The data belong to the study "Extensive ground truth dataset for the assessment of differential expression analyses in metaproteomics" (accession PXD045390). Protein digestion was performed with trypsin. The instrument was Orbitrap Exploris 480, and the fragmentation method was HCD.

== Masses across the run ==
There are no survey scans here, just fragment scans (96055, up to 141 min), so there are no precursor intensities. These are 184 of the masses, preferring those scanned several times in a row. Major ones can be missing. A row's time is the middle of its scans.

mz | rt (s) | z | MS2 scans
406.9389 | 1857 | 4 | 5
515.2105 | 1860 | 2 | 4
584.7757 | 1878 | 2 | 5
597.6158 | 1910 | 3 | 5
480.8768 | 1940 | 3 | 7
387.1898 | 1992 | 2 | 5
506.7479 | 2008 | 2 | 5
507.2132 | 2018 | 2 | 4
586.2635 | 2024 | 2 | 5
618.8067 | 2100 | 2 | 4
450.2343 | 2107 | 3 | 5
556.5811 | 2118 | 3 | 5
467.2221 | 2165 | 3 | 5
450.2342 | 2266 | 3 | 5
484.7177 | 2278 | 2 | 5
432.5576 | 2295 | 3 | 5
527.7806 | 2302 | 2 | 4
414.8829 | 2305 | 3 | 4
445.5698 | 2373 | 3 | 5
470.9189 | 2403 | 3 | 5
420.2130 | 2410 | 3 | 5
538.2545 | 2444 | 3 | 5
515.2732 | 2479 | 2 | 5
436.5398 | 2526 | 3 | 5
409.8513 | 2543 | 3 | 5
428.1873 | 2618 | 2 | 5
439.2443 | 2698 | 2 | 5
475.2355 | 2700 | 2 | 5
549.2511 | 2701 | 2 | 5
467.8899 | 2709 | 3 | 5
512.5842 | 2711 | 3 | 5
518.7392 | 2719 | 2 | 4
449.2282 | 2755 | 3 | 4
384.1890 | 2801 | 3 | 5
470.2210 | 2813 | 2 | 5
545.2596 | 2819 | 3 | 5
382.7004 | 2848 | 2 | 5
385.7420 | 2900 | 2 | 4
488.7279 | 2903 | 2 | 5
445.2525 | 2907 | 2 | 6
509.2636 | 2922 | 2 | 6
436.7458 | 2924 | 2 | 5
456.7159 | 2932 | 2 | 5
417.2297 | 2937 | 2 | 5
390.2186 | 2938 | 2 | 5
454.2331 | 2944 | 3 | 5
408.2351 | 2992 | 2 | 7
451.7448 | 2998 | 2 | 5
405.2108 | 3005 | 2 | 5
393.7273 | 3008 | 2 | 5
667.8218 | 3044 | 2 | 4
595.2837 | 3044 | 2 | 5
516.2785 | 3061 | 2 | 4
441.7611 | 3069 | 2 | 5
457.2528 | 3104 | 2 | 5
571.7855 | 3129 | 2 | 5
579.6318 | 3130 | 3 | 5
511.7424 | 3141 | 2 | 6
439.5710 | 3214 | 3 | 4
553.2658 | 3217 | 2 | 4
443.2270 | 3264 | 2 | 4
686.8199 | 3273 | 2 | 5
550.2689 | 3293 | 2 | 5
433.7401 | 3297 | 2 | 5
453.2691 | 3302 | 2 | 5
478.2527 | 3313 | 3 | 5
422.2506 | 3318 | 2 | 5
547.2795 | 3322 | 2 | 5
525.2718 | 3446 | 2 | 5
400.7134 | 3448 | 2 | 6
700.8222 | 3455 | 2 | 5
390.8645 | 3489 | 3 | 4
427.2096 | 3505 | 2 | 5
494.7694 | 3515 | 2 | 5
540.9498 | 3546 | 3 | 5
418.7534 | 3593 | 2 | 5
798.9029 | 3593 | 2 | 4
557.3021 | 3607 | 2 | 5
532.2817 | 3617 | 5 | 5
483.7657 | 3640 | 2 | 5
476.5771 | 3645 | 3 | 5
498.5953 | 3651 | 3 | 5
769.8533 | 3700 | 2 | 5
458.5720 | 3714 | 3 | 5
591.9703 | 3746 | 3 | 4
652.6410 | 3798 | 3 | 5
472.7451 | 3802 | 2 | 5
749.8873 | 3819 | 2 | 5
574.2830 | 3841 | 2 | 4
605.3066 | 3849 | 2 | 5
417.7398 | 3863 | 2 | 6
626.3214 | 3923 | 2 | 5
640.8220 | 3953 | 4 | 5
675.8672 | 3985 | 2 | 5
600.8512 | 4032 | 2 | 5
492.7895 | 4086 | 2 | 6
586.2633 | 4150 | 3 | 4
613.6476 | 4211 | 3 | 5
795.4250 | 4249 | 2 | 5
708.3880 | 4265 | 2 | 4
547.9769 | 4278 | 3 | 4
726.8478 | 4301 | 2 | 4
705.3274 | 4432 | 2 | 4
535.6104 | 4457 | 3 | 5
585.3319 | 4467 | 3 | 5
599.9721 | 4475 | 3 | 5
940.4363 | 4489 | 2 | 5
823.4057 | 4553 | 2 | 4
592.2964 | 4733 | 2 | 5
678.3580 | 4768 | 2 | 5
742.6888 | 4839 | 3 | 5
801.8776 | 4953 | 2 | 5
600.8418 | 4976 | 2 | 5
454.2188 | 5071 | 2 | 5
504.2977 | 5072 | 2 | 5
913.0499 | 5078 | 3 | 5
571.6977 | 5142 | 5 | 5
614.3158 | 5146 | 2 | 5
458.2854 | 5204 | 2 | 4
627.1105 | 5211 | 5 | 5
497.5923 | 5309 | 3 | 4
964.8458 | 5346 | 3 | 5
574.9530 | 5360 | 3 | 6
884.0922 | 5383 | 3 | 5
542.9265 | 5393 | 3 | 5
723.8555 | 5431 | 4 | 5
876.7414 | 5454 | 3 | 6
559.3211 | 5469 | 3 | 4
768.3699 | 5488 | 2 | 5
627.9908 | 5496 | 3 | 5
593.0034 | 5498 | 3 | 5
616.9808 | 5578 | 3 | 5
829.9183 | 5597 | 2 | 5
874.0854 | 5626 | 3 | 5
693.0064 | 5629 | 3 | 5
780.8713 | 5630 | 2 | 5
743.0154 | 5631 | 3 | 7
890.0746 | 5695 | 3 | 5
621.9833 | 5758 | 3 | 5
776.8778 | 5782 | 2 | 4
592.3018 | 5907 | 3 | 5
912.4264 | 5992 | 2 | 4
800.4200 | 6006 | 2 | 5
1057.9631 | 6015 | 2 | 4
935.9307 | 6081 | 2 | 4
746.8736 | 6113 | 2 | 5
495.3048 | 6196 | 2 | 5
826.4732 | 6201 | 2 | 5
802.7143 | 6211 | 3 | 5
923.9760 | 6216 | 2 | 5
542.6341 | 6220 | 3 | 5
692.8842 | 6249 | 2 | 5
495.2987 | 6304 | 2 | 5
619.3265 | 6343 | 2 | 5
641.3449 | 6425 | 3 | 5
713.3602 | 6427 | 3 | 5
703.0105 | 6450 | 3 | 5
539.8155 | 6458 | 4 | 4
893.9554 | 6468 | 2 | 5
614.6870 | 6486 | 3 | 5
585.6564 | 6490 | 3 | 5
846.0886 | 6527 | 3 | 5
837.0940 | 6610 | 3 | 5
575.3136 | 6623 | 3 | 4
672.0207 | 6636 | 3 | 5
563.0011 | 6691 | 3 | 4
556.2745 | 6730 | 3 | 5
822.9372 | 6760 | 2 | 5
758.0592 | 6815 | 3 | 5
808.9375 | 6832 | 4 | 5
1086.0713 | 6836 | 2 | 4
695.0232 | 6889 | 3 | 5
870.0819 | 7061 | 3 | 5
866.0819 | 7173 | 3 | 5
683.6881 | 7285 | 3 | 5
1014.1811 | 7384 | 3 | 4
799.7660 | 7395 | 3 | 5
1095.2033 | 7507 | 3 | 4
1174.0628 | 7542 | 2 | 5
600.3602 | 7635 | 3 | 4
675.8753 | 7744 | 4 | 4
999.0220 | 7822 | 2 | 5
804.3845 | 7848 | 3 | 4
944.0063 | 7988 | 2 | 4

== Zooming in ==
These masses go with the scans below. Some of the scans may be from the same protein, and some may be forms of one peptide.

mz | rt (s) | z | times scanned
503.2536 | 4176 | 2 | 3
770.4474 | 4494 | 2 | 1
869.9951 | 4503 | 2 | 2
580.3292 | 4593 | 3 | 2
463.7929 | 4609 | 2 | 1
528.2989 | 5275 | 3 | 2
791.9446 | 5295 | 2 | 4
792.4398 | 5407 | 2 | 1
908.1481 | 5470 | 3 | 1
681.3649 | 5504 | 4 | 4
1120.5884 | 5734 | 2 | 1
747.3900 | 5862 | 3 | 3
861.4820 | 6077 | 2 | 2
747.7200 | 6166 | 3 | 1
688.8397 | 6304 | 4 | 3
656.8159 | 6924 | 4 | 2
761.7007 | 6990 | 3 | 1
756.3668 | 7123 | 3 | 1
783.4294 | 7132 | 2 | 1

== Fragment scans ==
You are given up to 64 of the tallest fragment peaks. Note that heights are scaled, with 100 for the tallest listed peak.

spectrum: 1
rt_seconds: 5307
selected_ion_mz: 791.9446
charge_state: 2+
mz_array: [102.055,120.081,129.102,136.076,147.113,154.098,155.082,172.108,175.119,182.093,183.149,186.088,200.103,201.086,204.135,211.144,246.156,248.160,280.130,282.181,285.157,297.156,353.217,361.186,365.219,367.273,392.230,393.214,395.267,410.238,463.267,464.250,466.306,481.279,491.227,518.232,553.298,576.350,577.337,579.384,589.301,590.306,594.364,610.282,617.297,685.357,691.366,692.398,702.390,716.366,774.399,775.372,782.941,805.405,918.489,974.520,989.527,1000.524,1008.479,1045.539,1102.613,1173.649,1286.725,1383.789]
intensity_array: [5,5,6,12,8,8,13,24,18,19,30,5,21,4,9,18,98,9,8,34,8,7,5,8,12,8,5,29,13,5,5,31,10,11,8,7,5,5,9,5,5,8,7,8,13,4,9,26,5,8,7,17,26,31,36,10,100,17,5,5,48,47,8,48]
Top candidate: QAPIAIALNTNEVTK, firm, 99%
Protein: Large ribosomal subunit protein bL25 (rplY, Q1MDL8, Rhizobium johnstonii)
Fragment ions:
147.11 y(1)
248.16 y(2)
691.37 y(6)
805.41 y(7)
918.49 y(8)
989.53 y(9)
1102.61 y(10)
1173.65 y(11)
1286.73 y(12)
1383.79 y(13)
692.40 y(13)++
200.10 b(2)
297.16 b(3)
410.24 b(4)
481.28 b(5)
594.36 b(6)
129.10 y(1)-H2O
182.09 b(2)-H2O
280.13 b(3)-NH3
392.23 b(4)-H2O
393.21 b(4)-NH3
463.27 b(5)-H2O
464.25 b(5)-NH3
576.35 b(6)-H2O
577.34 b(6)-NH3
172.11 a(2)
782.94 prec-H2O++
183.15 internal PI-CO
211.14 internal PI
282.18 internal API
353.22 internal APIA
395.27 internal PIAI
466.31 internal PIAIA
579.38 internal PIAIAL
102.06 E immonium

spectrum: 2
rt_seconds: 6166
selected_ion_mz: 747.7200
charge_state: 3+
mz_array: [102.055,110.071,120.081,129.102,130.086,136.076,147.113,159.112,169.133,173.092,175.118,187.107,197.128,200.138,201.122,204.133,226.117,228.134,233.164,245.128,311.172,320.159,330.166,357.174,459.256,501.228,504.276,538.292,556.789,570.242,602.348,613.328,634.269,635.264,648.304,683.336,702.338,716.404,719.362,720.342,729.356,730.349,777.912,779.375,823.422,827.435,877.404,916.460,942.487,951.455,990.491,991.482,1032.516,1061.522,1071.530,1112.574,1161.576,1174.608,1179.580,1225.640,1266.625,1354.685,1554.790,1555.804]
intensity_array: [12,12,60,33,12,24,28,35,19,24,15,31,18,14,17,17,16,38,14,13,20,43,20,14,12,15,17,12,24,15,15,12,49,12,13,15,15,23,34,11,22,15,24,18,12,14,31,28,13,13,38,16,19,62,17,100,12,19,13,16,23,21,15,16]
Top candidate: VSGNTQ(deam)VTVEIPVHFINEEK, tentative, 55% / VSGN(deam)TQVTVEIPVHFINEEK, tentative, 40%
Protein: Large ribosomal subunit protein bL25 (rplY, Q1MDL8, Rhizobium johnstonii)
Fragment ions (best match):
147.11 y(1)
916.46 y(7)
1112.57 y(9)
556.79 y(9)++
1225.64 y(10)
613.33 y(10)++
1354.69 y(11)
1554.79 y(13)
777.91 y(13)++
827.44 y(14)++
942.49 y(16)++
1071.53 y(19)++
187.11 b(2)
129.10 y(1)-H2O
130.09 y(1)-NH3
501.23 y(4)-H2O
990.49 y(17)-H2O++
226.12 b(3)-H2O
570.24 b(6)-H2O
159.11 a(2)
330.17 internal TQ(deam)V
357.17 internal INE
102.06 E immonium
110.07 H immonium
120.08 F immonium
1555.80 y(13) isotope

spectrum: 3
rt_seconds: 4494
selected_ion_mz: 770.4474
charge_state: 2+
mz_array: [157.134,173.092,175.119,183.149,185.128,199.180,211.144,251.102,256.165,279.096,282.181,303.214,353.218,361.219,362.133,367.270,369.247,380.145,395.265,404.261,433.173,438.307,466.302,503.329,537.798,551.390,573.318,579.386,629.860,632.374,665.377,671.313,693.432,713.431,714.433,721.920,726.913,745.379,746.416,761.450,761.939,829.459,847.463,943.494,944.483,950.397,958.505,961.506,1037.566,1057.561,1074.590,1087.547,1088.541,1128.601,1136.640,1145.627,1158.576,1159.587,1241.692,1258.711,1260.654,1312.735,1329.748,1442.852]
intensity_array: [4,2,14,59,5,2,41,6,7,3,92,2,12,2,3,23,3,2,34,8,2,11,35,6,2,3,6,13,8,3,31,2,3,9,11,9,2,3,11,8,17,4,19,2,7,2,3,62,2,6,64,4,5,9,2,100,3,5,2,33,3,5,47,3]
Top candidate: PIAIALNTNEVTKR, firm, 99%
Protein: Large ribosomal subunit protein bL25 (rplY, Q1MDL8, Rhizobium johnstonii)
Fragment ions:
175.12 y(1)
303.21 y(2)
404.26 y(3)
503.33 y(4)
632.37 y(5)
746.42 y(6)
847.46 y(7)
961.51 y(8)
1074.59 y(9)
537.80 y(9)++
1145.63 y(10)
573.32 y(10)++
1258.71 y(11)
629.86 y(11)++
1329.75 y(12)
665.38 y(12)++
721.92 y(13)++
211.14 b(2)
282.18 b(3)
395.27 b(4)
466.30 b(5)
579.39 b(6)
693.43 b(7)
1037.57 b(10)
1136.64 b(11)
829.46 y(7)-H2O
943.49 y(8)-H2O
944.48 y(8)-NH3
1057.56 y(9)-NH3
1128.60 y(10)-NH3
1241.69 y(11)-NH3
183.15 a(2)
367.27 a(4)
438.31 a(5)
551.39 a(6)
761.94 prec-NH3++
157.13 internal IA-CO
185.13 internal IA
256.17 internal AIA
369.25 internal IAIA

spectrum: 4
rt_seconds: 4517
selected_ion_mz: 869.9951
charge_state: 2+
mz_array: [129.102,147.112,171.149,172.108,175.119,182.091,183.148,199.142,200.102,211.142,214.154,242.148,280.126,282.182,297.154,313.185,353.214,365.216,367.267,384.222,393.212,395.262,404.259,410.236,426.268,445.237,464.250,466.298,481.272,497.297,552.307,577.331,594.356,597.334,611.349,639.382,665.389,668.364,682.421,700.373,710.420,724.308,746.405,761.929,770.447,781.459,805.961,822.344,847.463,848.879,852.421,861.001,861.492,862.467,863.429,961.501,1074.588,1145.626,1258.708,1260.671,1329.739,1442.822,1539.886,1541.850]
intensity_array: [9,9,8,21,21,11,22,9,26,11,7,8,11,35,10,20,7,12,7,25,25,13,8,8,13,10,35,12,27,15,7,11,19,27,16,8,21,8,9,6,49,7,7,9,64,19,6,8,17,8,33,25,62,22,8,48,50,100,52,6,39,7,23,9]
Compared with scan 1, this peptide measures about 156.10 Da heavier. Shared peaks include scan 1's b(2), b(3), b(4), b(5) and b(6). Moved by the same mass: scan 1's y(2) to 404.26 (y(3) here), y(6) to 847.46 (y(7) here), y(7) to 961.50 (y(8) here), y(8) to 1074.59 (y(9) here), y(9) to 1145.63 (y(10) here).
Top candidate: QAPIAIALNTNEVTKR, firm, 99%
Protein: Large ribosomal subunit protein bL25 (rplY, Q1MDL8, Rhizobium johnstonii)
Fragment ions:
175.12 y(1)
404.26 y(3)
746.41 y(6)
847.46 y(7)
961.50 y(8)
1074.59 y(9)
1145.63 y(10)
1258.71 y(11)
1329.74 y(12)
1442.82 y(13)
1539.89 y(14)
770.45 y(14)++
805.96 y(15)++
200.10 b(2)
297.15 b(3)
410.24 b(4)
481.27 b(5)
594.36 b(6)
665.39 b(7)
761.93 y(14)-NH3++
182.09 b(2)-H2O
280.13 b(3)-NH3
393.21 b(4)-NH3
464.25 b(5)-NH3
577.33 b(6)-NH3
172.11 a(2)
861.00 prec-H2O++
861.49 prec-NH3++
183.15 internal PI-CO
211.14 internal PI
282.18 internal API
353.21 internal APIA
395.26 internal PIAI
466.30 internal PIAIA

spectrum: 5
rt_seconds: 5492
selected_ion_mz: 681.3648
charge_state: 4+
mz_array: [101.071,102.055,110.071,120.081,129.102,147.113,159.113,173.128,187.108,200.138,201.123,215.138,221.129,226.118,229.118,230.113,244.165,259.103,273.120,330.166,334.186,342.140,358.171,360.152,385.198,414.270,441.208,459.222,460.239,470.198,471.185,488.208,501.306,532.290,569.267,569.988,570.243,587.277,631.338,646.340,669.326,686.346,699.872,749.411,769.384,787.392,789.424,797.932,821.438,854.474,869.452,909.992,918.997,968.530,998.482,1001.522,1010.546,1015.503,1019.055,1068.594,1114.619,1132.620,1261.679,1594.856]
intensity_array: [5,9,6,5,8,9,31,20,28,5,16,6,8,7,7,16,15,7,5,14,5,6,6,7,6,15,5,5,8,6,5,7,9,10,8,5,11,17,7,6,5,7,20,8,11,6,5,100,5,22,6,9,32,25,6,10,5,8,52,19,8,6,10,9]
Top candidate: VSGNTQVTVEIPVHFINEEKSPGLK, tentative, 50% / VSGNTQVTVEIPVHFINEEKSPGIK, tentative, 50%
Protein: Large ribosomal subunit protein bL25 (rplY, Q1MDL8, Rhizobium johnstonii)
Fragment ions (best match):
147.11 y(1)
159.11 y(3)++
414.27 y(4)
501.31 y(5)
1001.52 y(9)
1114.62 y(10)
1261.68 y(11)
631.34 y(11)++
699.87 y(12)++
749.41 y(13)++
1594.86 y(14)
797.93 y(14)++
532.29 y(14)+++
854.47 y(15)++
569.99 y(15)+++
919.00 y(16)++
968.53 y(17)++
1019.06 y(18)++
1068.59 y(19)++
1132.62 y(20)++
187.11 b(2)
358.17 b(4)
459.22 b(5)
587.28 b(6)
686.35 b(7)
787.39 b(8)
1015.50 b(10)
129.10 y(1)-H2O
789.42 y(14)-NH3++
909.99 y(16)-H2O++
1010.55 y(18)-NH3++
226.12 b(3)-H2O
441.21 b(5)-H2O
569.27 b(6)-H2O
669.33 b(7)-NH3
769.38 b(8)-H2O
998.48 b(10)-NH3
173.13 internal VT-CO
201.12 internal VT
229.12 internal VE
230.11 internal TQ
259.10 internal SGN
273.12 internal GNT
330.17 internal TVE
334.19 internal PVH
360.15 internal SGNT
101.07 Q immonium
102.06 E immonium
110.07 H immonium
120.08 F immonium

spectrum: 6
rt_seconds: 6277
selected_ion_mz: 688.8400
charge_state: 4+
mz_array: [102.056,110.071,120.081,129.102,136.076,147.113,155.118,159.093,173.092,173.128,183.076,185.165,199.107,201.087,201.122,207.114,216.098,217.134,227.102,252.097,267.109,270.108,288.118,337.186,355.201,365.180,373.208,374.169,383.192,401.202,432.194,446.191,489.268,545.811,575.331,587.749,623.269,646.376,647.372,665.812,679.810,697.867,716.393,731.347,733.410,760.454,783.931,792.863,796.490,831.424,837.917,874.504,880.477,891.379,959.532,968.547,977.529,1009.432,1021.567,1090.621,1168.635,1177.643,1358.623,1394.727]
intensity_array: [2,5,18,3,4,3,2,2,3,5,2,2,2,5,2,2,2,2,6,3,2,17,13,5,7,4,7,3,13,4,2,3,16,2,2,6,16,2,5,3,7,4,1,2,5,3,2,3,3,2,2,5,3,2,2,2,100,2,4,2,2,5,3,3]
Top candidate: HEVEVHC(cam)PADAIPEFFNIDLSGKK, firm, 99%
Protein: Large ribosomal subunit protein bL25 (rplY, Q1MDL8, Rhizobium johnstonii)
Fragment ions:
147.11 y(1)
647.37 y(6)
760.45 y(7)
874.50 y(8)
1021.57 y(9)
1168.64 y(10)
1394.73 y(12)
697.87 y(12)++
267.11 b(2)
731.35 b(6)
891.38 b(7)
446.19 b(7)++
587.75 b(10)++
623.27 b(11)++
1358.62 b(12)
679.81 b(12)++
792.86 b(14)++
129.10 y(1)-H2O
374.17 internal PEF
102.06 E immonium
110.07 H immonium
120.08 F immonium
Further peaks fit a co-eluting peptide: EASIPFSASLLDK (2+), giving b(2) 201.09, b(3) 288.12, b(4) 401.20, y(6) 646.38, y(7) 733.41, y(8) 880.48, y(9) 977.53, y(10) 1090.62, y(11) 1177.64

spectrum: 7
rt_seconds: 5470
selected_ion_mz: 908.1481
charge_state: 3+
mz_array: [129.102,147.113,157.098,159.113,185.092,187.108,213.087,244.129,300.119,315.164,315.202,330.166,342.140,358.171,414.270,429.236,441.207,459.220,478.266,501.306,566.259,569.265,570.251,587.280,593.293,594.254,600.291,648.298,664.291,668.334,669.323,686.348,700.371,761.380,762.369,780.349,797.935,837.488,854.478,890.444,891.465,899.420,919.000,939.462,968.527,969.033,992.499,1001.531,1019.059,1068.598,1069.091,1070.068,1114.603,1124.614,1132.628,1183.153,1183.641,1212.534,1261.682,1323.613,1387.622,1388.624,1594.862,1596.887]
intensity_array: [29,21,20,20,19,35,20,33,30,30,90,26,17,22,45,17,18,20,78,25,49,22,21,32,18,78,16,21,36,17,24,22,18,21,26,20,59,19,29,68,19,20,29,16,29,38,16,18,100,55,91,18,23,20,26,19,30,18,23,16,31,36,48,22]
Top candidate: VSGNTQVTVEIPVHFINEEKSPGLK, tentative, 50% / VSGNTQVTVEIPVHFINEEKSPGIK, tentative, 50%
Protein: Large ribosomal subunit protein bL25 (rplY, Q1MDL8, Rhizobium johnstonii)
Fragment ions (best match):
147.11 y(1)
159.11 y(3)++
414.27 y(4)
501.31 y(5)
315.20 y(6)++
1001.53 y(9)
1114.60 y(10)
1261.68 y(11)
1594.86 y(14)
797.94 y(14)++
854.48 y(15)++
919.00 y(16)++
968.53 y(17)++
1019.06 y(18)++
1068.60 y(19)++
1132.63 y(20)++
1183.15 y(21)++
187.11 b(2)
244.13 b(3)
358.17 b(4)
459.22 b(5)
587.28 b(6)
686.35 b(7)
129.10 y(1)-H2O
441.21 b(5)-H2O
569.27 b(6)-H2O
570.25 b(6)-NH3
668.33 b(7)-H2O
669.32 b(7)-NH3
157.10 internal SP-CO
185.09 internal SP
330.17 internal TVE
429.24 internal VTVE
969.03 y(17)++ isotope
1069.09 y(19)++ isotope

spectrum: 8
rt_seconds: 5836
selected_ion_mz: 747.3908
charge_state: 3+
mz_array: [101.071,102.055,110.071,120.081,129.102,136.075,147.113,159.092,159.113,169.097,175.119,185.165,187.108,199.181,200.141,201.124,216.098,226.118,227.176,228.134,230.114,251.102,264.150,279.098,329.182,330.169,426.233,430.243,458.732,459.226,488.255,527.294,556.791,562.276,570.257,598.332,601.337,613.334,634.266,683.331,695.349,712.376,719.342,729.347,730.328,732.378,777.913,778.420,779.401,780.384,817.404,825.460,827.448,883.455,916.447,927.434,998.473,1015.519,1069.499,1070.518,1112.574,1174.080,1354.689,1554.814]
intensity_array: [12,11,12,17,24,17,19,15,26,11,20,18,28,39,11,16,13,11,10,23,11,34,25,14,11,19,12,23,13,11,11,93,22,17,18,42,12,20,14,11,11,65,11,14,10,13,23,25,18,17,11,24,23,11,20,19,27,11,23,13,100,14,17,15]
Top candidate: VSGNTQVTVEIPVHFINEEK, firm, 99%
Protein: Large ribosomal subunit protein bL25 (rplY, Q1MDL8, Rhizobium johnstonii)
Fragment ions:
147.11 y(1)
779.40 y(6)
916.45 y(7)
458.73 y(7)++
1112.57 y(9)
556.79 y(9)++
613.33 y(10)++
1354.69 y(11)
1554.81 y(13)
777.91 y(13)++
827.45 y(14)++
187.11 b(2)
459.23 b(5)
1015.52 b(10)
129.10 y(1)-H2O
169.10 b(2)-H2O
226.12 b(3)-H2O
570.26 b(6)-NH3
998.47 b(10)-NH3
159.11 a(2)
329.18 internal TQV
330.17 internal TVE
101.07 Q immonium
102.06 E immonium
110.07 H immonium
120.08 F immonium
778.42 y(13)++ isotope

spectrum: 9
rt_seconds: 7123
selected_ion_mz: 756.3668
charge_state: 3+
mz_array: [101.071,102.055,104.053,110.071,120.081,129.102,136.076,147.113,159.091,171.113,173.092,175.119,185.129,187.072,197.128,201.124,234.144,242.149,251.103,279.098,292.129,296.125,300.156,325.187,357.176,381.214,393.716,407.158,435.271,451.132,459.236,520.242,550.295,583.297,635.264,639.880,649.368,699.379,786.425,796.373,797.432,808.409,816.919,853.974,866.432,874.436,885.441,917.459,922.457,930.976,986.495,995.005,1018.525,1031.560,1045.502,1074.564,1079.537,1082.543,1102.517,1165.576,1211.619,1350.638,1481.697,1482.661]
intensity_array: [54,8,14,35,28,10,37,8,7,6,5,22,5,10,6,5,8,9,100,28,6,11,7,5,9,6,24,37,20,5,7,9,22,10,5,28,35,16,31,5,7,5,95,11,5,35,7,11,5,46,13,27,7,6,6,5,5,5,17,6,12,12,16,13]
Top candidate: DYQLDPVRDFTMHVDFLR, firm, 99%
Protein: Large ribosomal subunit protein bL25 (rplY, Q1MDL8, Rhizobium johnstonii)
Fragment ions:
175.12 y(1)
435.27 y(3)
550.30 y(4)
649.37 y(5)
325.19 y(5)++
786.43 y(6)
393.72 y(6)++
917.46 y(7)
459.24 y(7)++
1018.53 y(8)
1165.58 y(9)
583.30 y(9)++
816.92 y(13)++
874.44 y(14)++
930.98 y(15)++
995.01 y(16)++
279.10 b(2)
407.16 b(3)
520.24 b(4)
635.26 b(5)
1102.52 b(9)
1350.64 b(11)
808.41 y(13)-NH3++
922.46 y(15)-NH3++
986.50 y(16)-NH3++
251.10 a(2)
197.13 internal PV
242.15 internal QL
292.13 internal YQ
357.18 internal QLD
101.07 Q immonium
104.05 M immonium
110.07 H immonium
120.08 F immonium
136.08 Y immonium
Further peaks fit a co-eluting peptide: IPFPVDDGGFYTADAPGLEGAR (3+), giving y(7) 699.38, y(9) 885.44, b(10) 1045.50, y(15) 1481.70

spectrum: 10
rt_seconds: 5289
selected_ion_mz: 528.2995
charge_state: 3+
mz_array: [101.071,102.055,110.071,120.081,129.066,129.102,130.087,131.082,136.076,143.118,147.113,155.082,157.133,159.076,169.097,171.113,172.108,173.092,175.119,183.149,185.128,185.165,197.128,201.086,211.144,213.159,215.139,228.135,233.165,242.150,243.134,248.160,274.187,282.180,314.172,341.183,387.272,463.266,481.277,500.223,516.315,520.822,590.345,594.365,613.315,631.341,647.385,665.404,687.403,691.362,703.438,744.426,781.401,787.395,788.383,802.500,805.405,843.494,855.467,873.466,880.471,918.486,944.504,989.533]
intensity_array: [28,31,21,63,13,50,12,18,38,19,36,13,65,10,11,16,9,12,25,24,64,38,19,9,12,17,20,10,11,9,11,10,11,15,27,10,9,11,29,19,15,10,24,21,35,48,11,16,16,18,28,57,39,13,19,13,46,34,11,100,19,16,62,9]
The same neutral mass as scan 1, in a different charge state and at about the same time. Shared peaks include that scan's b(5), b(6), y(1), y(2), y(6), y(7), y(8) and y(9).
Top candidate: QAPIAIALNTNEVTK, firm, 99%
Protein: Large ribosomal subunit protein bL25 (rplY, Q1MDL8, Rhizobium johnstonii)
Fragment ions:
147.11 y(1)
248.16 y(2)
691.36 y(6)
805.41 y(7)
918.49 y(8)
989.53 y(9)
481.28 b(5)
594.37 b(6)
665.40 b(7)
129.10 y(1)-H2O
130.09 y(1)-NH3
787.40 y(7)-H2O
788.38 y(7)-NH3
463.27 b(5)-H2O
647.39 b(7)-H2O
101.07 a(1)
172.11 a(2)
102.06 E immonium
Further peaks fit a co-eluting peptide: LAELDELVR (2+), giving y(1) 175.12, b(2) 185.13, y(2) 274.19, b(3) 314.17, y(3) 387.27, y(4) 516.32, y(5) 631.34, y(6) 744.43, y(7) 873.47, y(8) 944.50

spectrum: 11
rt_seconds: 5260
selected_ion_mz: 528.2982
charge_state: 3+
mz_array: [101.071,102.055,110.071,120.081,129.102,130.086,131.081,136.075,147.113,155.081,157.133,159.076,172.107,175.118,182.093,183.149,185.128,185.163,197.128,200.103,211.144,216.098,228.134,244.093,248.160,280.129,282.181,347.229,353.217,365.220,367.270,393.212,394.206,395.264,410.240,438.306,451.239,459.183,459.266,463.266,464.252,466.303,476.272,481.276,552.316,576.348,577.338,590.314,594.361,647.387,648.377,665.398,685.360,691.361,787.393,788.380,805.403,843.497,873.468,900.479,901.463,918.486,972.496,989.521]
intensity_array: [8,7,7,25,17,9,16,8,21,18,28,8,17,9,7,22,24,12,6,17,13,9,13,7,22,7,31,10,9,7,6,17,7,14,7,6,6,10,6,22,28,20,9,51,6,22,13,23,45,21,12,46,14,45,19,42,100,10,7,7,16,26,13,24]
Same neutral mass as scan 1, in a different charge state. The peaks in common include scan 1's b(5), b(6), y(1), y(2), y(6), y(7), y(8) and y(9).
Top candidate: QAPIAIALNTNEVTK, firm, 99%
Protein: Large ribosomal subunit protein bL25 (rplY, Q1MDL8, Rhizobium johnstonii)
Fragment ions:
147.11 y(1)
248.16 y(2)
347.23 y(3)
476.27 y(4)
590.31 y(5)
691.36 y(6)
805.40 y(7)
918.49 y(8)
989.52 y(9)
200.10 b(2)
410.24 b(4)
481.28 b(5)
594.36 b(6)
665.40 b(7)
129.10 y(1)-H2O
130.09 y(1)-NH3
787.39 y(7)-H2O
788.38 y(7)-NH3
900.48 y(8)-H2O
901.46 y(8)-NH3
451.24 y(8)-NH3++
972.50 y(9)-NH3
182.09 b(2)-H2O
280.13 b(3)-NH3
393.21 b(4)-NH3
463.27 b(5)-H2O
464.25 b(5)-NH3
576.35 b(6)-H2O
577.34 b(6)-NH3
647.39 b(7)-H2O
648.38 b(7)-NH3
101.07 a(1)
172.11 a(2)
157.13 internal IA-CO
183.15 internal PI-CO
185.13 internal IA
211.14 internal PI
216.10 internal NT
228.13 internal LN
244.09 internal NE
282.18 internal API
353.22 internal APIA
395.26 internal PIAI
459.18 internal NTNE
466.30 internal PIAIA
102.06 E immonium

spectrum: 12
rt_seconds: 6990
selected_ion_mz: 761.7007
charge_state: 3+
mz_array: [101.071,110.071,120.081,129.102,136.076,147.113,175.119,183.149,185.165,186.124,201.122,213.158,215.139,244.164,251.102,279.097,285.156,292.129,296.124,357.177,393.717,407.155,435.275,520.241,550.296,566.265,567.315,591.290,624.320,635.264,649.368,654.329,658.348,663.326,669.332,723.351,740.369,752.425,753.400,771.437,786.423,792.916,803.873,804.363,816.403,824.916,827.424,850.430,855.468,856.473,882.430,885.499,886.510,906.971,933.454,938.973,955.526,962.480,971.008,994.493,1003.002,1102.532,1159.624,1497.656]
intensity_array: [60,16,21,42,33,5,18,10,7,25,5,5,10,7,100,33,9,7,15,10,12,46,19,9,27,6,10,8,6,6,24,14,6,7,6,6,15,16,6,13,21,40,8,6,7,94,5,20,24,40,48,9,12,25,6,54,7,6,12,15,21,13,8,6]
Compared with scan 9, the neutral mass is about 16.00 Da heavier. Recurring here: scan 9's b(4), b(5), y(1), y(3), y(4), y(5), y(6) and y(6)++. Shifted by that mass, divided by the ion's charge: scan 9's y(7) to 933.45, y(9)++ to 591.29, y(13)++ to 824.92, y(14)++ to 882.43, y(15)++ to 938.97.
Top candidate: DYQLDPVRDFTM(ox)HVDFLR, firm, 99%
Protein: Large ribosomal subunit protein bL25 (rplY, Q1MDL8, Rhizobium johnstonii)
Fragment ions:
175.12 y(1)
435.28 y(3)
550.30 y(4)
649.37 y(5)
786.42 y(6)
393.72 y(6)++
933.45 y(7)
591.29 y(9)++
824.92 y(13)++
882.43 y(14)++
938.97 y(15)++
1003.00 y(16)++
279.10 b(2)
407.16 b(3)
520.24 b(4)
635.26 b(5)
1497.66 b(12)
792.92 y(13)-CH4SO++
816.40 y(13)-NH3++
850.43 y(14)-CH4SO++
906.97 y(15)-CH4SO++
971.01 y(16)-CH4SO++
994.49 y(16)-NH3++
251.10 a(2)
740.37 prec-CH4SO+++
292.13 internal YQ
357.18 internal QLD
101.07 Q immonium
110.07 H immonium
120.08 F immonium
136.08 Y immonium

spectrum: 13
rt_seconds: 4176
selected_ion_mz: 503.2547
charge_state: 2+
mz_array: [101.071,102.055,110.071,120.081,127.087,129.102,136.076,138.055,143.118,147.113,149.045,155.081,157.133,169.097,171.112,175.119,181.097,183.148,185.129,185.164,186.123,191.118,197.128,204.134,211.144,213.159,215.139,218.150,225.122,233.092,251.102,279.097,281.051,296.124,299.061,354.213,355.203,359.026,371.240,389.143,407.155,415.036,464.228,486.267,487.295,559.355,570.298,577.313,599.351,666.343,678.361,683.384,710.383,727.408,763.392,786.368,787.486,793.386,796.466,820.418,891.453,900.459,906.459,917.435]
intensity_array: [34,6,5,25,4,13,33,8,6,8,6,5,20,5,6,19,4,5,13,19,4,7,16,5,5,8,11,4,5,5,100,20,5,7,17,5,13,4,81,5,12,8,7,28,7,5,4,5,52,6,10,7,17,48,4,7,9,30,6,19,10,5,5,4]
Compared with scan 9, this peptide measures about 1261.58 Da lighter. The peaks in common include that scan's b(2), b(3) and y(1).
Top candidate: DYQLDPVR, firm, 99%
Protein: Large ribosomal subunit protein bL25 (rplY, Q1MDL8, Rhizobium johnstonii)
Fragment ions:
175.12 y(1)
371.24 y(3)
486.27 y(4)
599.35 y(5)
727.41 y(6)
279.10 b(2)
407.16 b(3)
354.21 y(3)-NH3
710.38 y(6)-NH3
355.20 y(6)-H2O++
389.14 b(3)-H2O
251.10 a(2)
197.13 internal PV
101.07 Q immonium
136.08 Y immonium
Further peaks fit a co-eluting peptide: VLDTLSMAR (2+), giving b(2) 213.16, y(4) 464.23, y(5) 577.31, y(6) 678.36, y(7) 793.39

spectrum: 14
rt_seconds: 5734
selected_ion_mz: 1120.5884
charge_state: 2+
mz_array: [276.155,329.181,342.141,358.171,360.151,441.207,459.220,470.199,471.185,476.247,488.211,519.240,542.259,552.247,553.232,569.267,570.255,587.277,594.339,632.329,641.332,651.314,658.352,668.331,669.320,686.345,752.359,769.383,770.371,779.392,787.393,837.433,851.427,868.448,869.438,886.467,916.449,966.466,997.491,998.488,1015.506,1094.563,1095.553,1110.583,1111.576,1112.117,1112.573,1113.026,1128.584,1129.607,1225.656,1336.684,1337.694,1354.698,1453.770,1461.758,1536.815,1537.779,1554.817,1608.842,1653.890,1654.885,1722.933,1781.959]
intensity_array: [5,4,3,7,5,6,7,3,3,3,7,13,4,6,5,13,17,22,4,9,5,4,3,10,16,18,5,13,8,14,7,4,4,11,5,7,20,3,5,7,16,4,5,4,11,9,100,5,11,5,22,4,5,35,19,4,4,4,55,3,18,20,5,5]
The same neutral mass as scan 8, in a different charge state, but 2 min earlier. Recurring here: that scan's b(5), b(10), y(6), y(7), y(9), y(11) and y(13).
Top candidate: VSGNTQVTVEIPVHFINEEK, good, 90%
Protein: Large ribosomal subunit protein bL25 (rplY, Q1MDL8, Rhizobium johnstonii)
Fragment ions:
276.16 y(2)
519.24 y(4)
632.33 y(5)
779.39 y(6)
916.45 y(7)
1112.57 y(9)
1354.70 y(11)
1453.77 y(12)
1554.82 y(13)
1653.89 y(14)
1781.96 y(15)
358.17 b(4)
459.22 b(5)
587.28 b(6)
686.35 b(7)
787.39 b(8)
886.47 b(9)
1015.51 b(10)
1128.58 b(11)
1225.66 b(12)
1461.76 b(14)
1608.84 b(15)
1094.56 y(9)-H2O
1095.55 y(9)-NH3
1336.68 y(11)-H2O
1536.82 y(13)-H2O
1537.78 y(13)-NH3
441.21 b(5)-H2O
569.27 b(6)-H2O
570.26 b(6)-NH3
668.33 b(7)-H2O
669.32 b(7)-NH3
769.38 b(8)-H2O
770.37 b(8)-NH3
868.45 b(9)-H2O
869.44 b(9)-NH3
997.49 b(10)-H2O
998.49 b(10)-NH3
1110.58 b(11)-H2O
658.35 a(7)
1111.58 prec-H2O++
329.18 internal TQV
360.15 internal SGNT
594.34 internal PVHFI
1337.69 y(11)-H2O isotope
1654.89 y(14) isotope

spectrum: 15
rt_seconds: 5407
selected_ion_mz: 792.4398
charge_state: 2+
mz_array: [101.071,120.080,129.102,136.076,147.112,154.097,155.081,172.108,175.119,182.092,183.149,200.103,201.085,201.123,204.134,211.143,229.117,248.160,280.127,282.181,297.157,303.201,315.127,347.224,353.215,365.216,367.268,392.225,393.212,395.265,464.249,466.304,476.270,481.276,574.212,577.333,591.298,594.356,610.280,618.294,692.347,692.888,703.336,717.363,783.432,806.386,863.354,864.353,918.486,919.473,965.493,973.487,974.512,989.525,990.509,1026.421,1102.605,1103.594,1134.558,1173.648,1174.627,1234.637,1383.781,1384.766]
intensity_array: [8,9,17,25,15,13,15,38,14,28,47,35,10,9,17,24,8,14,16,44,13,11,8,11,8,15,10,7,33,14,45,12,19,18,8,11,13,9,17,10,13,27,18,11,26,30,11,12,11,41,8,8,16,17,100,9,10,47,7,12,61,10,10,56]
Relative to scan 10, this peptide measures about 0.99 Da heavier. Shared peaks include that scan's b(5), b(6), y(1) and y(2). Moved by the same mass: that scan's y(6) to 692.35, y(7) to 806.39, y(8) to 919.47, y(9) to 990.51.
Top candidate: QAPIAIALNTN(deam)EVTK, firm, 99%
Protein: Large ribosomal subunit protein bL25 (rplY, Q1MDL8, Rhizobium johnstonii)
Fragment ions:
147.11 y(1)
248.16 y(2)
347.22 y(3)
476.27 y(4)
591.30 y(5)
692.35 y(6)
806.39 y(7)
919.47 y(8)
990.51 y(9)
1103.59 y(10)
1174.63 y(11)
1384.77 y(13)
692.89 y(13)++
200.10 b(2)
297.16 b(3)
481.28 b(5)
594.36 b(6)
129.10 y(1)-H2O
973.49 y(9)-NH3
182.09 b(2)-H2O
280.13 b(3)-NH3
392.23 b(4)-H2O
393.21 b(4)-NH3
464.25 b(5)-NH3
577.33 b(6)-NH3
101.07 a(1)
172.11 a(2)
783.43 prec-H2O++
183.15 internal PI-CO
201.12 internal VT
211.14 internal PI
229.12 internal EV
282.18 internal API
353.22 internal APIA
395.27 internal PIAI
466.30 internal PIAIA

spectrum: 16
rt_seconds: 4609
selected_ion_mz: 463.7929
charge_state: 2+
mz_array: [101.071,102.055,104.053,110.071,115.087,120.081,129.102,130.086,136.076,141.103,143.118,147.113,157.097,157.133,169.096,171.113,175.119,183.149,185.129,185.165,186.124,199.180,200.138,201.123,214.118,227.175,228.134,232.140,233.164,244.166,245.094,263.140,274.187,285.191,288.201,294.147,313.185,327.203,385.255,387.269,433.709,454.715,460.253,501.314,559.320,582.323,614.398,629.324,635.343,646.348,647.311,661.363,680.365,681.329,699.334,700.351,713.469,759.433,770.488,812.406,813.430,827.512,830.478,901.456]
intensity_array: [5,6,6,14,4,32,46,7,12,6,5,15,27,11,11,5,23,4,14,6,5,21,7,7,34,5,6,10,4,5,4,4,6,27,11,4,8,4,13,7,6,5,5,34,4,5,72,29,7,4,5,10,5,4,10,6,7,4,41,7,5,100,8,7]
Top candidate: VGGVLNIVR, firm, 99%
Protein: Large ribosomal subunit protein bL25 (rplY, Q1MDL8, Rhizobium johnstonii)
Fragment ions:
175.12 y(1)
274.19 y(2)
387.27 y(3)
501.31 y(4)
614.40 y(5)
713.47 y(6)
770.49 y(7)
827.51 y(8)
157.10 b(2)
214.12 b(3)
313.19 b(4)
129.10 a(2)
186.12 a(3)
285.19 a(4)
200.14 internal LN-CO
228.13 internal LN
327.20 internal VLN

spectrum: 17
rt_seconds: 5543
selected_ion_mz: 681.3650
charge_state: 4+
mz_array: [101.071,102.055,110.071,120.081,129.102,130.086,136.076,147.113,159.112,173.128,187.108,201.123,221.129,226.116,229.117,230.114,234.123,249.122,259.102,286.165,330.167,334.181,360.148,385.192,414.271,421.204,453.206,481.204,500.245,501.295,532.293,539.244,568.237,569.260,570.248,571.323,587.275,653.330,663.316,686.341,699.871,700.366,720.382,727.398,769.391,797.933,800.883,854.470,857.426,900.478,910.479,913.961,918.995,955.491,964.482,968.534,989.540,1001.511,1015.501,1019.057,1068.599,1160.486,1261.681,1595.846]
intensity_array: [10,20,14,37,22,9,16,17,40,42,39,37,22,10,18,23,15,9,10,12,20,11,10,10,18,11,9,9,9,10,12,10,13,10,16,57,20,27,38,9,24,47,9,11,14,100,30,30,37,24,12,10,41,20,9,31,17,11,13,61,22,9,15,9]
Top candidate: VSGNTQVTVEIPVHFINEEKSPGLK, tentative, 50% / VSGNTQVTVEIPVHFINEEKSPGIK, tentative, 50%
Protein: Large ribosomal subunit protein bL25 (rplY, Q1MDL8, Rhizobium johnstonii)
Fragment ions (best match):
147.11 y(1)
159.11 y(3)++
414.27 y(4)
501.30 y(5)
1001.51 y(9)
1261.68 y(11)
699.87 y(12)++
797.93 y(14)++
532.29 y(14)+++
854.47 y(15)++
919.00 y(16)++
968.53 y(17)++
1019.06 y(18)++
1068.60 y(19)++
187.11 b(2)
587.28 b(6)
686.34 b(7)
1015.50 b(10)
129.10 y(1)-H2O
130.09 y(1)-NH3
910.48 y(16)-NH3++
226.12 b(3)-H2O
569.26 b(6)-H2O
570.25 b(6)-NH3
769.39 b(8)-H2O
173.13 internal VT-CO
201.12 internal VT
229.12 internal VE
230.11 internal TQ
259.10 internal SGN
330.17 internal TVE
360.15 internal SGNT
101.07 Q immonium
102.06 E immonium
110.07 H immonium
120.08 F immonium

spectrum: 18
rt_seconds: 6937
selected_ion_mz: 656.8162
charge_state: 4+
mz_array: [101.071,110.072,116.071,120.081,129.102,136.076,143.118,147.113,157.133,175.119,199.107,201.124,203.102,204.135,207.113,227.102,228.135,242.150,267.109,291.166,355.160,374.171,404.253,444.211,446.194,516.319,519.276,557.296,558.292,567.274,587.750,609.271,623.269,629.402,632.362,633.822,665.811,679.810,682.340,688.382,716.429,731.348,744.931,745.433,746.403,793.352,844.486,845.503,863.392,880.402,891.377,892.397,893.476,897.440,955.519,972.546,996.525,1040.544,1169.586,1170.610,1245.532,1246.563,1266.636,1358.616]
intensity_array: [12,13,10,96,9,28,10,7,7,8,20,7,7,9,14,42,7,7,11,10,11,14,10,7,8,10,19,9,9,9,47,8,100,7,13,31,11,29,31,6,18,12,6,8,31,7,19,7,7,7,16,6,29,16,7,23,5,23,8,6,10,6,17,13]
Compared with scan 6, the neutral mass is about 128.10 Da lighter. Recurring here: that scan's b(6), b(7), b(7)++, b(10)++, b(11)++, b(12), b(12)++ and y(1). Moved by the same mass: scan 6's y(6) to 519.28 (y(5) here), y(7) to 632.36 (y(6) here), y(8) to 746.40 (y(7) here), y(9) to 893.48 (y(8) here), y(10) to 1040.54 (y(9) here).
Top candidate: HEVEVHC(cam)PADAIPEFFNIDLSGK, firm, 99%
Protein: Large ribosomal subunit protein bL25 (rplY, Q1MDL8, Rhizobium johnstonii)
Fragment ions:
147.11 y(1)
204.14 y(2)
291.17 y(3)
404.25 y(4)
519.28 y(5)
632.36 y(6)
746.40 y(7)
893.48 y(8)
1040.54 y(9)
1169.59 y(10)
1266.64 y(11)
633.82 y(11)++
267.11 b(2)
731.35 b(6)
891.38 b(7)
446.19 b(7)++
587.75 b(10)++
1245.53 b(11)
623.27 b(11)++
1358.62 b(12)
679.81 b(12)++
129.10 y(1)-H2O
199.11 internal PE-CO
201.12 internal LS
227.10 internal PE
228.14 internal NI
355.16 internal PADA
374.17 internal PEF
110.07 H immonium
120.08 F immonium
Further peaks fit a co-eluting peptide: AGIAANVDNAVQQSLEVIR (3+), giving y(1) 175.12, b(3) 242.15, y(5) 629.40, y(6) 716.43, y(7) 844.49, b(10) 897.44, y(8) 972.55

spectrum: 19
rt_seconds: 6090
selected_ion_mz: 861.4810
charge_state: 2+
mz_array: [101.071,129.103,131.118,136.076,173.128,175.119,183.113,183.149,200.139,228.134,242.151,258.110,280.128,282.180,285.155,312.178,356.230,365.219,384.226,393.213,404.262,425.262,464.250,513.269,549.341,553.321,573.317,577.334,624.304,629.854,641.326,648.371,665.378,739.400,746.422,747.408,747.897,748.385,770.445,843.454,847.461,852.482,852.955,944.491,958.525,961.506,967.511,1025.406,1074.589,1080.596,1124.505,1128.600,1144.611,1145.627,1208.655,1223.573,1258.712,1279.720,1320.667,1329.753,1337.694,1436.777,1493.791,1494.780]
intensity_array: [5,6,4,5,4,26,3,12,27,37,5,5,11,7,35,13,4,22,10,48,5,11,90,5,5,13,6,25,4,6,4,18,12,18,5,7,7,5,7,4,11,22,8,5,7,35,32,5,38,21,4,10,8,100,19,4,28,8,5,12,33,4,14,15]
Compared with scan 4, the neutral mass is about 17.03 Da lighter. Shared peaks include that scan's y(6), y(7), y(8), y(9), y(10), y(11), y(12) and y(14)++. Moved by the same mass: scan 4's b(3) to 280.13, b(4) to 393.21, b(5) to 464.25, b(6) to 577.33, b(7) to 648.37.
Top candidate: (pyro)-QAPIAIALNTNEVTKR, firm, 99%
Protein: Large ribosomal subunit protein bL25 (rplY, Q1MDL8, Rhizobium johnstonii)
Fragment ions:
175.12 y(1)
404.26 y(3)
746.42 y(6)
847.46 y(7)
961.51 y(8)
1074.59 y(9)
1145.63 y(10)
573.32 y(10)++
1258.71 y(11)
629.85 y(11)++
1329.75 y(12)
665.38 y(12)++
770.45 y(14)++
280.13 b(3)
393.21 b(4)
464.25 b(5)
577.33 b(6)
648.37 b(7)
1128.60 y(10)-NH3
365.22 a(4)
549.34 a(6)
852.48 prec-H2O++
282.18 internal API
101.07 Q immonium
Further peaks fit a co-eluting peptide: NLGVEQIDLWQLHR (2+), giving b(2) 228.13, b(3) 285.16, y(2) 312.18, b(4) 384.23, y(3) 425.26, b(5) 513.27, y(4) 553.32, b(6) 641.33, y(5) 739.40, y(7) 967.51, y(8) 1080.60, y(9) 1208.66, y(10) 1337.69, y(12) 1493.79

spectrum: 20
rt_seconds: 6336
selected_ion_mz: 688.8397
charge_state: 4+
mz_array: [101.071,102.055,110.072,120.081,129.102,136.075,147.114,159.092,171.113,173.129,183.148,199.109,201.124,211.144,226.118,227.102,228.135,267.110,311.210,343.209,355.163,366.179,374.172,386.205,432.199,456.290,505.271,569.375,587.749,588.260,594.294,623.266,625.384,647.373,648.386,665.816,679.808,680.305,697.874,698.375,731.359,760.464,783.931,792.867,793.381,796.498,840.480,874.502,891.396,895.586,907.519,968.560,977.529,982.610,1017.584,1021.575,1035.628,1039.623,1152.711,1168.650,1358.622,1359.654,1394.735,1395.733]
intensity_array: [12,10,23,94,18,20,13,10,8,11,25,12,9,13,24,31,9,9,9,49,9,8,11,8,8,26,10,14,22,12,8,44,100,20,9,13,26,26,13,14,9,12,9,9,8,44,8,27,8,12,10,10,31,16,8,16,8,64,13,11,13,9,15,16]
The same precursor as scan 6. Shared peaks include scan 6's y(1), y(6), y(7), y(8), y(9), y(10), y(12) and y(12)++.
Top candidate: HEVEVHC(cam)PADAIPEFFNIDLSGKK, firm, 99%
Protein: Large ribosomal subunit protein bL25 (rplY, Q1MDL8, Rhizobium johnstonii)
Fragment ions:
147.11 y(1)
647.37 y(6)
760.46 y(7)
874.50 y(8)
1021.58 y(9)
1168.65 y(10)
1394.74 y(12)
697.87 y(12)++
267.11 b(2)
366.18 b(3)
594.29 b(5)
731.36 b(6)
587.75 b(10)++
623.27 b(11)++
1358.62 b(12)
679.81 b(12)++
792.87 b(14)++
129.10 y(1)-H2O
355.16 internal PADA
374.17 internal PEF
102.06 E immonium
110.07 H immonium
120.08 F immonium
680.31 b(12)++ isotope
698.38 y(12)++ isotope
1395.73 y(12) isotope
Further peaks fit a co-eluting peptide: GAPIGSVNLLLPAR (2+), giving b(3) 226.12, y(3) 343.21, y(5) 569.38, y(9) 982.61, b(11) 1035.63, y(11) 1152.71

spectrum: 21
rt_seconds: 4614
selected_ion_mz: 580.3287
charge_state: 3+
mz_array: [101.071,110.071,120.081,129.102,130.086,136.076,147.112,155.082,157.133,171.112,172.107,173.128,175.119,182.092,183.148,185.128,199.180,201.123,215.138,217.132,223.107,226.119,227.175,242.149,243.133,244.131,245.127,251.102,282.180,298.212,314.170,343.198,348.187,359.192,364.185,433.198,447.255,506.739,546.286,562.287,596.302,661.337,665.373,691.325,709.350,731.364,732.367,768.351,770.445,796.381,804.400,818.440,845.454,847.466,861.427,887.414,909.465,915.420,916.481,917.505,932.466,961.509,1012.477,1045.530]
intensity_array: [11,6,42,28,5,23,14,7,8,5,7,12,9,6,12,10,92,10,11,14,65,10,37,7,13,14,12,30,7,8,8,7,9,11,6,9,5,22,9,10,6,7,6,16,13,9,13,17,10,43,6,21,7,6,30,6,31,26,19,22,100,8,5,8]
Same neutral mass as scan 4, at another charge, but 2 min later. Shared peaks include scan 4's y(1), y(7), y(8) and y(14)++.
Top candidate: QAPIAIALNTNEVTKR, good, 90%
Protein: Large ribosomal subunit protein bL25 (rplY, Q1MDL8, Rhizobium johnstonii)
Fragment ions:
175.12 y(1)
847.47 y(7)
961.51 y(8)
665.37 y(12)++
770.45 y(14)++
182.09 b(2)-H2O
101.07 a(1)
172.11 a(2)
Further peaks fit a co-eluting peptide: LIAGLEDVSGGK (2+), giving y(1) 147.11, b(2) 227.18, b(3) 298.21, y(4) 348.19, y(5) 447.26, y(6) 562.29, y(7) 691.33, y(9) 861.43, y(10) 932.47

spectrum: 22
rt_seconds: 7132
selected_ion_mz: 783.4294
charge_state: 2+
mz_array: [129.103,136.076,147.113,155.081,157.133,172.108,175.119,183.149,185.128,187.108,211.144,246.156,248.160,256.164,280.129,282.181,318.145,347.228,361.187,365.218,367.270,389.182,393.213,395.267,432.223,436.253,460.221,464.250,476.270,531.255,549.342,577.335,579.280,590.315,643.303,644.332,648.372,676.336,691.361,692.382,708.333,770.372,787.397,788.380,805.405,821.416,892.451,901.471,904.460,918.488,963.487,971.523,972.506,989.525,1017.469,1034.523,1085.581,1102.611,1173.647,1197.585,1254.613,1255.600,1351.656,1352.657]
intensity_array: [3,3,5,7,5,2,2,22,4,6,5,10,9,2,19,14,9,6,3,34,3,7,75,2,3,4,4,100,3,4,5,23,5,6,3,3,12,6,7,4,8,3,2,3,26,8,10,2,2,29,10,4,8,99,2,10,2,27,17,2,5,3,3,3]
Compared with scan 11, this peptide measures about 17.03 Da lighter. The peaks in common include scan 11's y(2), y(3), y(4), y(5), y(6), y(7), y(8) and y(9). Moved by the same mass: that scan's b(4) to 393.21, b(5) to 464.25, b(6) to 577.34, b(7) to 648.37.
Top candidate: (pyro)-QAPIAIALNTNEVTK, firm, 99%
Protein: Large ribosomal subunit protein bL25 (rplY, Q1MDL8, Rhizobium johnstonii)
Fragment ions:
147.11 y(1)
248.16 y(2)
347.23 y(3)
476.27 y(4)
590.32 y(5)
691.36 y(6)
805.41 y(7)
918.49 y(8)
989.53 y(9)
1102.61 y(10)
1173.65 y(11)
280.13 b(3)
393.21 b(4)
464.25 b(5)
577.34 b(6)
648.37 b(7)
129.10 y(1)-H2O
787.40 y(7)-H2O
788.38 y(7)-NH3
971.52 y(9)-H2O
972.51 y(9)-NH3
1085.58 y(10)-NH3
155.08 a(2)
365.22 a(4)
436.25 a(5)
549.34 a(6)
157.13 internal IA-CO
183.15 internal PI-CO
185.13 internal IA
211.14 internal PI
256.16 internal AIA
282.18 internal API
395.27 internal PIAI
Further peaks fit a co-eluting peptide: DVPGYAAALEAFDAR (2+), giving y(1) 175.12, y(2) 246.16, y(6) 708.33, y(7) 821.42, y(8) 892.45, y(9) 963.49, y(10) 1034.52, y(11) 1197.59, y(12) 1254.61, y(13) 1351.66

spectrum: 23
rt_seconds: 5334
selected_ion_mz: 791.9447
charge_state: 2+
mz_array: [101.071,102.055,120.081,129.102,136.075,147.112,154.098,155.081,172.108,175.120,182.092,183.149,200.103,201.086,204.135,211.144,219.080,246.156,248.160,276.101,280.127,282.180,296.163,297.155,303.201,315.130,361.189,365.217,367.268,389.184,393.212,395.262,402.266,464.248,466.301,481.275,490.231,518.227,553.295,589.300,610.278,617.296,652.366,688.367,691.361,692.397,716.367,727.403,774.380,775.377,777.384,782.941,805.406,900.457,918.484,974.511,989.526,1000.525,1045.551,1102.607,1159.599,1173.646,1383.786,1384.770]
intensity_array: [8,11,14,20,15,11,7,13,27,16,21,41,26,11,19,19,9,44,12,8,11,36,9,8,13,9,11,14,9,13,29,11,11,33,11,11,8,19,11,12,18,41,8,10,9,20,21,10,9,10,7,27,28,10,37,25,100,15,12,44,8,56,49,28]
Same precursor as scan 1 and at about the same time. Recurring here: that scan's y(6), y(7), y(8), y(9), y(10), y(11), y(13) and y(13)++.
Top candidate: QAPIAIALNTNEVTK, firm, 99%
Protein: Large ribosomal subunit protein bL25 (rplY, Q1MDL8, Rhizobium johnstonii)
Fragment ions:
147.11 y(1)
248.16 y(2)
691.36 y(6)
805.41 y(7)
918.48 y(8)
989.53 y(9)
1102.61 y(10)
1173.65 y(11)
1383.79 y(13)
692.40 y(13)++
200.10 b(2)
297.16 b(3)
481.28 b(5)
129.10 y(1)-H2O
182.09 b(2)-H2O
280.13 b(3)-NH3
393.21 b(4)-NH3
464.25 b(5)-NH3
101.07 a(1)
172.11 a(2)
782.94 prec-H2O++
183.15 internal PI-CO
211.14 internal PI
282.18 internal API
395.26 internal PIAI
466.30 internal PIAIA
102.06 E immonium

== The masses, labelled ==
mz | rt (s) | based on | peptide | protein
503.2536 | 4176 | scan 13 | DYQLDPVR | rplY
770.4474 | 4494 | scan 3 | PIAIALNTNEVTKR | rplY
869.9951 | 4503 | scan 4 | QAPIAIALNTNEVTKR | rplY
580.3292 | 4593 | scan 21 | QAPIAIALNTNEVTKR | rplY
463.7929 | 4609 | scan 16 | VGGVLNIVR | rplY
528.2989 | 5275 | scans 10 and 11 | QAPIAIALNTNEVTK | rplY
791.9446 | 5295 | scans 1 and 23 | QAPIAIALNTNEVTK | rplY
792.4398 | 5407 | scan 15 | QAPIAIALNTN(deam)EVTK | rplY
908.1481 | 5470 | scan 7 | VSGNTQVTVEIPVHFINEEKSPGLK (I or L uncertain) | rplY
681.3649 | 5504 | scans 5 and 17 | VSGNTQVTVEIPVHFINEEKSPGLK (I or L uncertain) | rplY
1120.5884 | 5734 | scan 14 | VSGNTQVTVEIPVHFINEEK | rplY
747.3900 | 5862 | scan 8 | VSGNTQVTVEIPVHFINEEK | rplY
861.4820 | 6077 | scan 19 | (pyro)-QAPIAIALNTNEVTKR | rplY
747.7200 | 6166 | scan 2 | VSGNTQ(deam)VTVEIPVHFINEEK (site uncertain) | rplY
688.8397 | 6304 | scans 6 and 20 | HEVEVHC(cam)PADAIPEFFNIDLSGKK | rplY
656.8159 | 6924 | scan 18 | HEVEVHC(cam)PADAIPEFFNIDLSGK | rplY
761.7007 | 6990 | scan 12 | DYQLDPVRDFTM(ox)HVDFLR | rplY
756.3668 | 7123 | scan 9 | DYQLDPVRDFTMHVDFLR | rplY
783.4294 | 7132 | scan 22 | (pyro)-QAPIAIALNTNEVTK | rplY

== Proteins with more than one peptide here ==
- Scans 1, 2, 3, 4, 5, 6, 7, 8, 9, 10, 11, 12, 13, 14, 15, 16, 17, 18, 19, 20, 21, 22 and 23: 10 peptides of Large ribosomal subunit protein bL25 (rplY, Q1MDL8, Rhizobium johnstonii). These scans cover residues 39-54 and 80-155 of its 202 residues.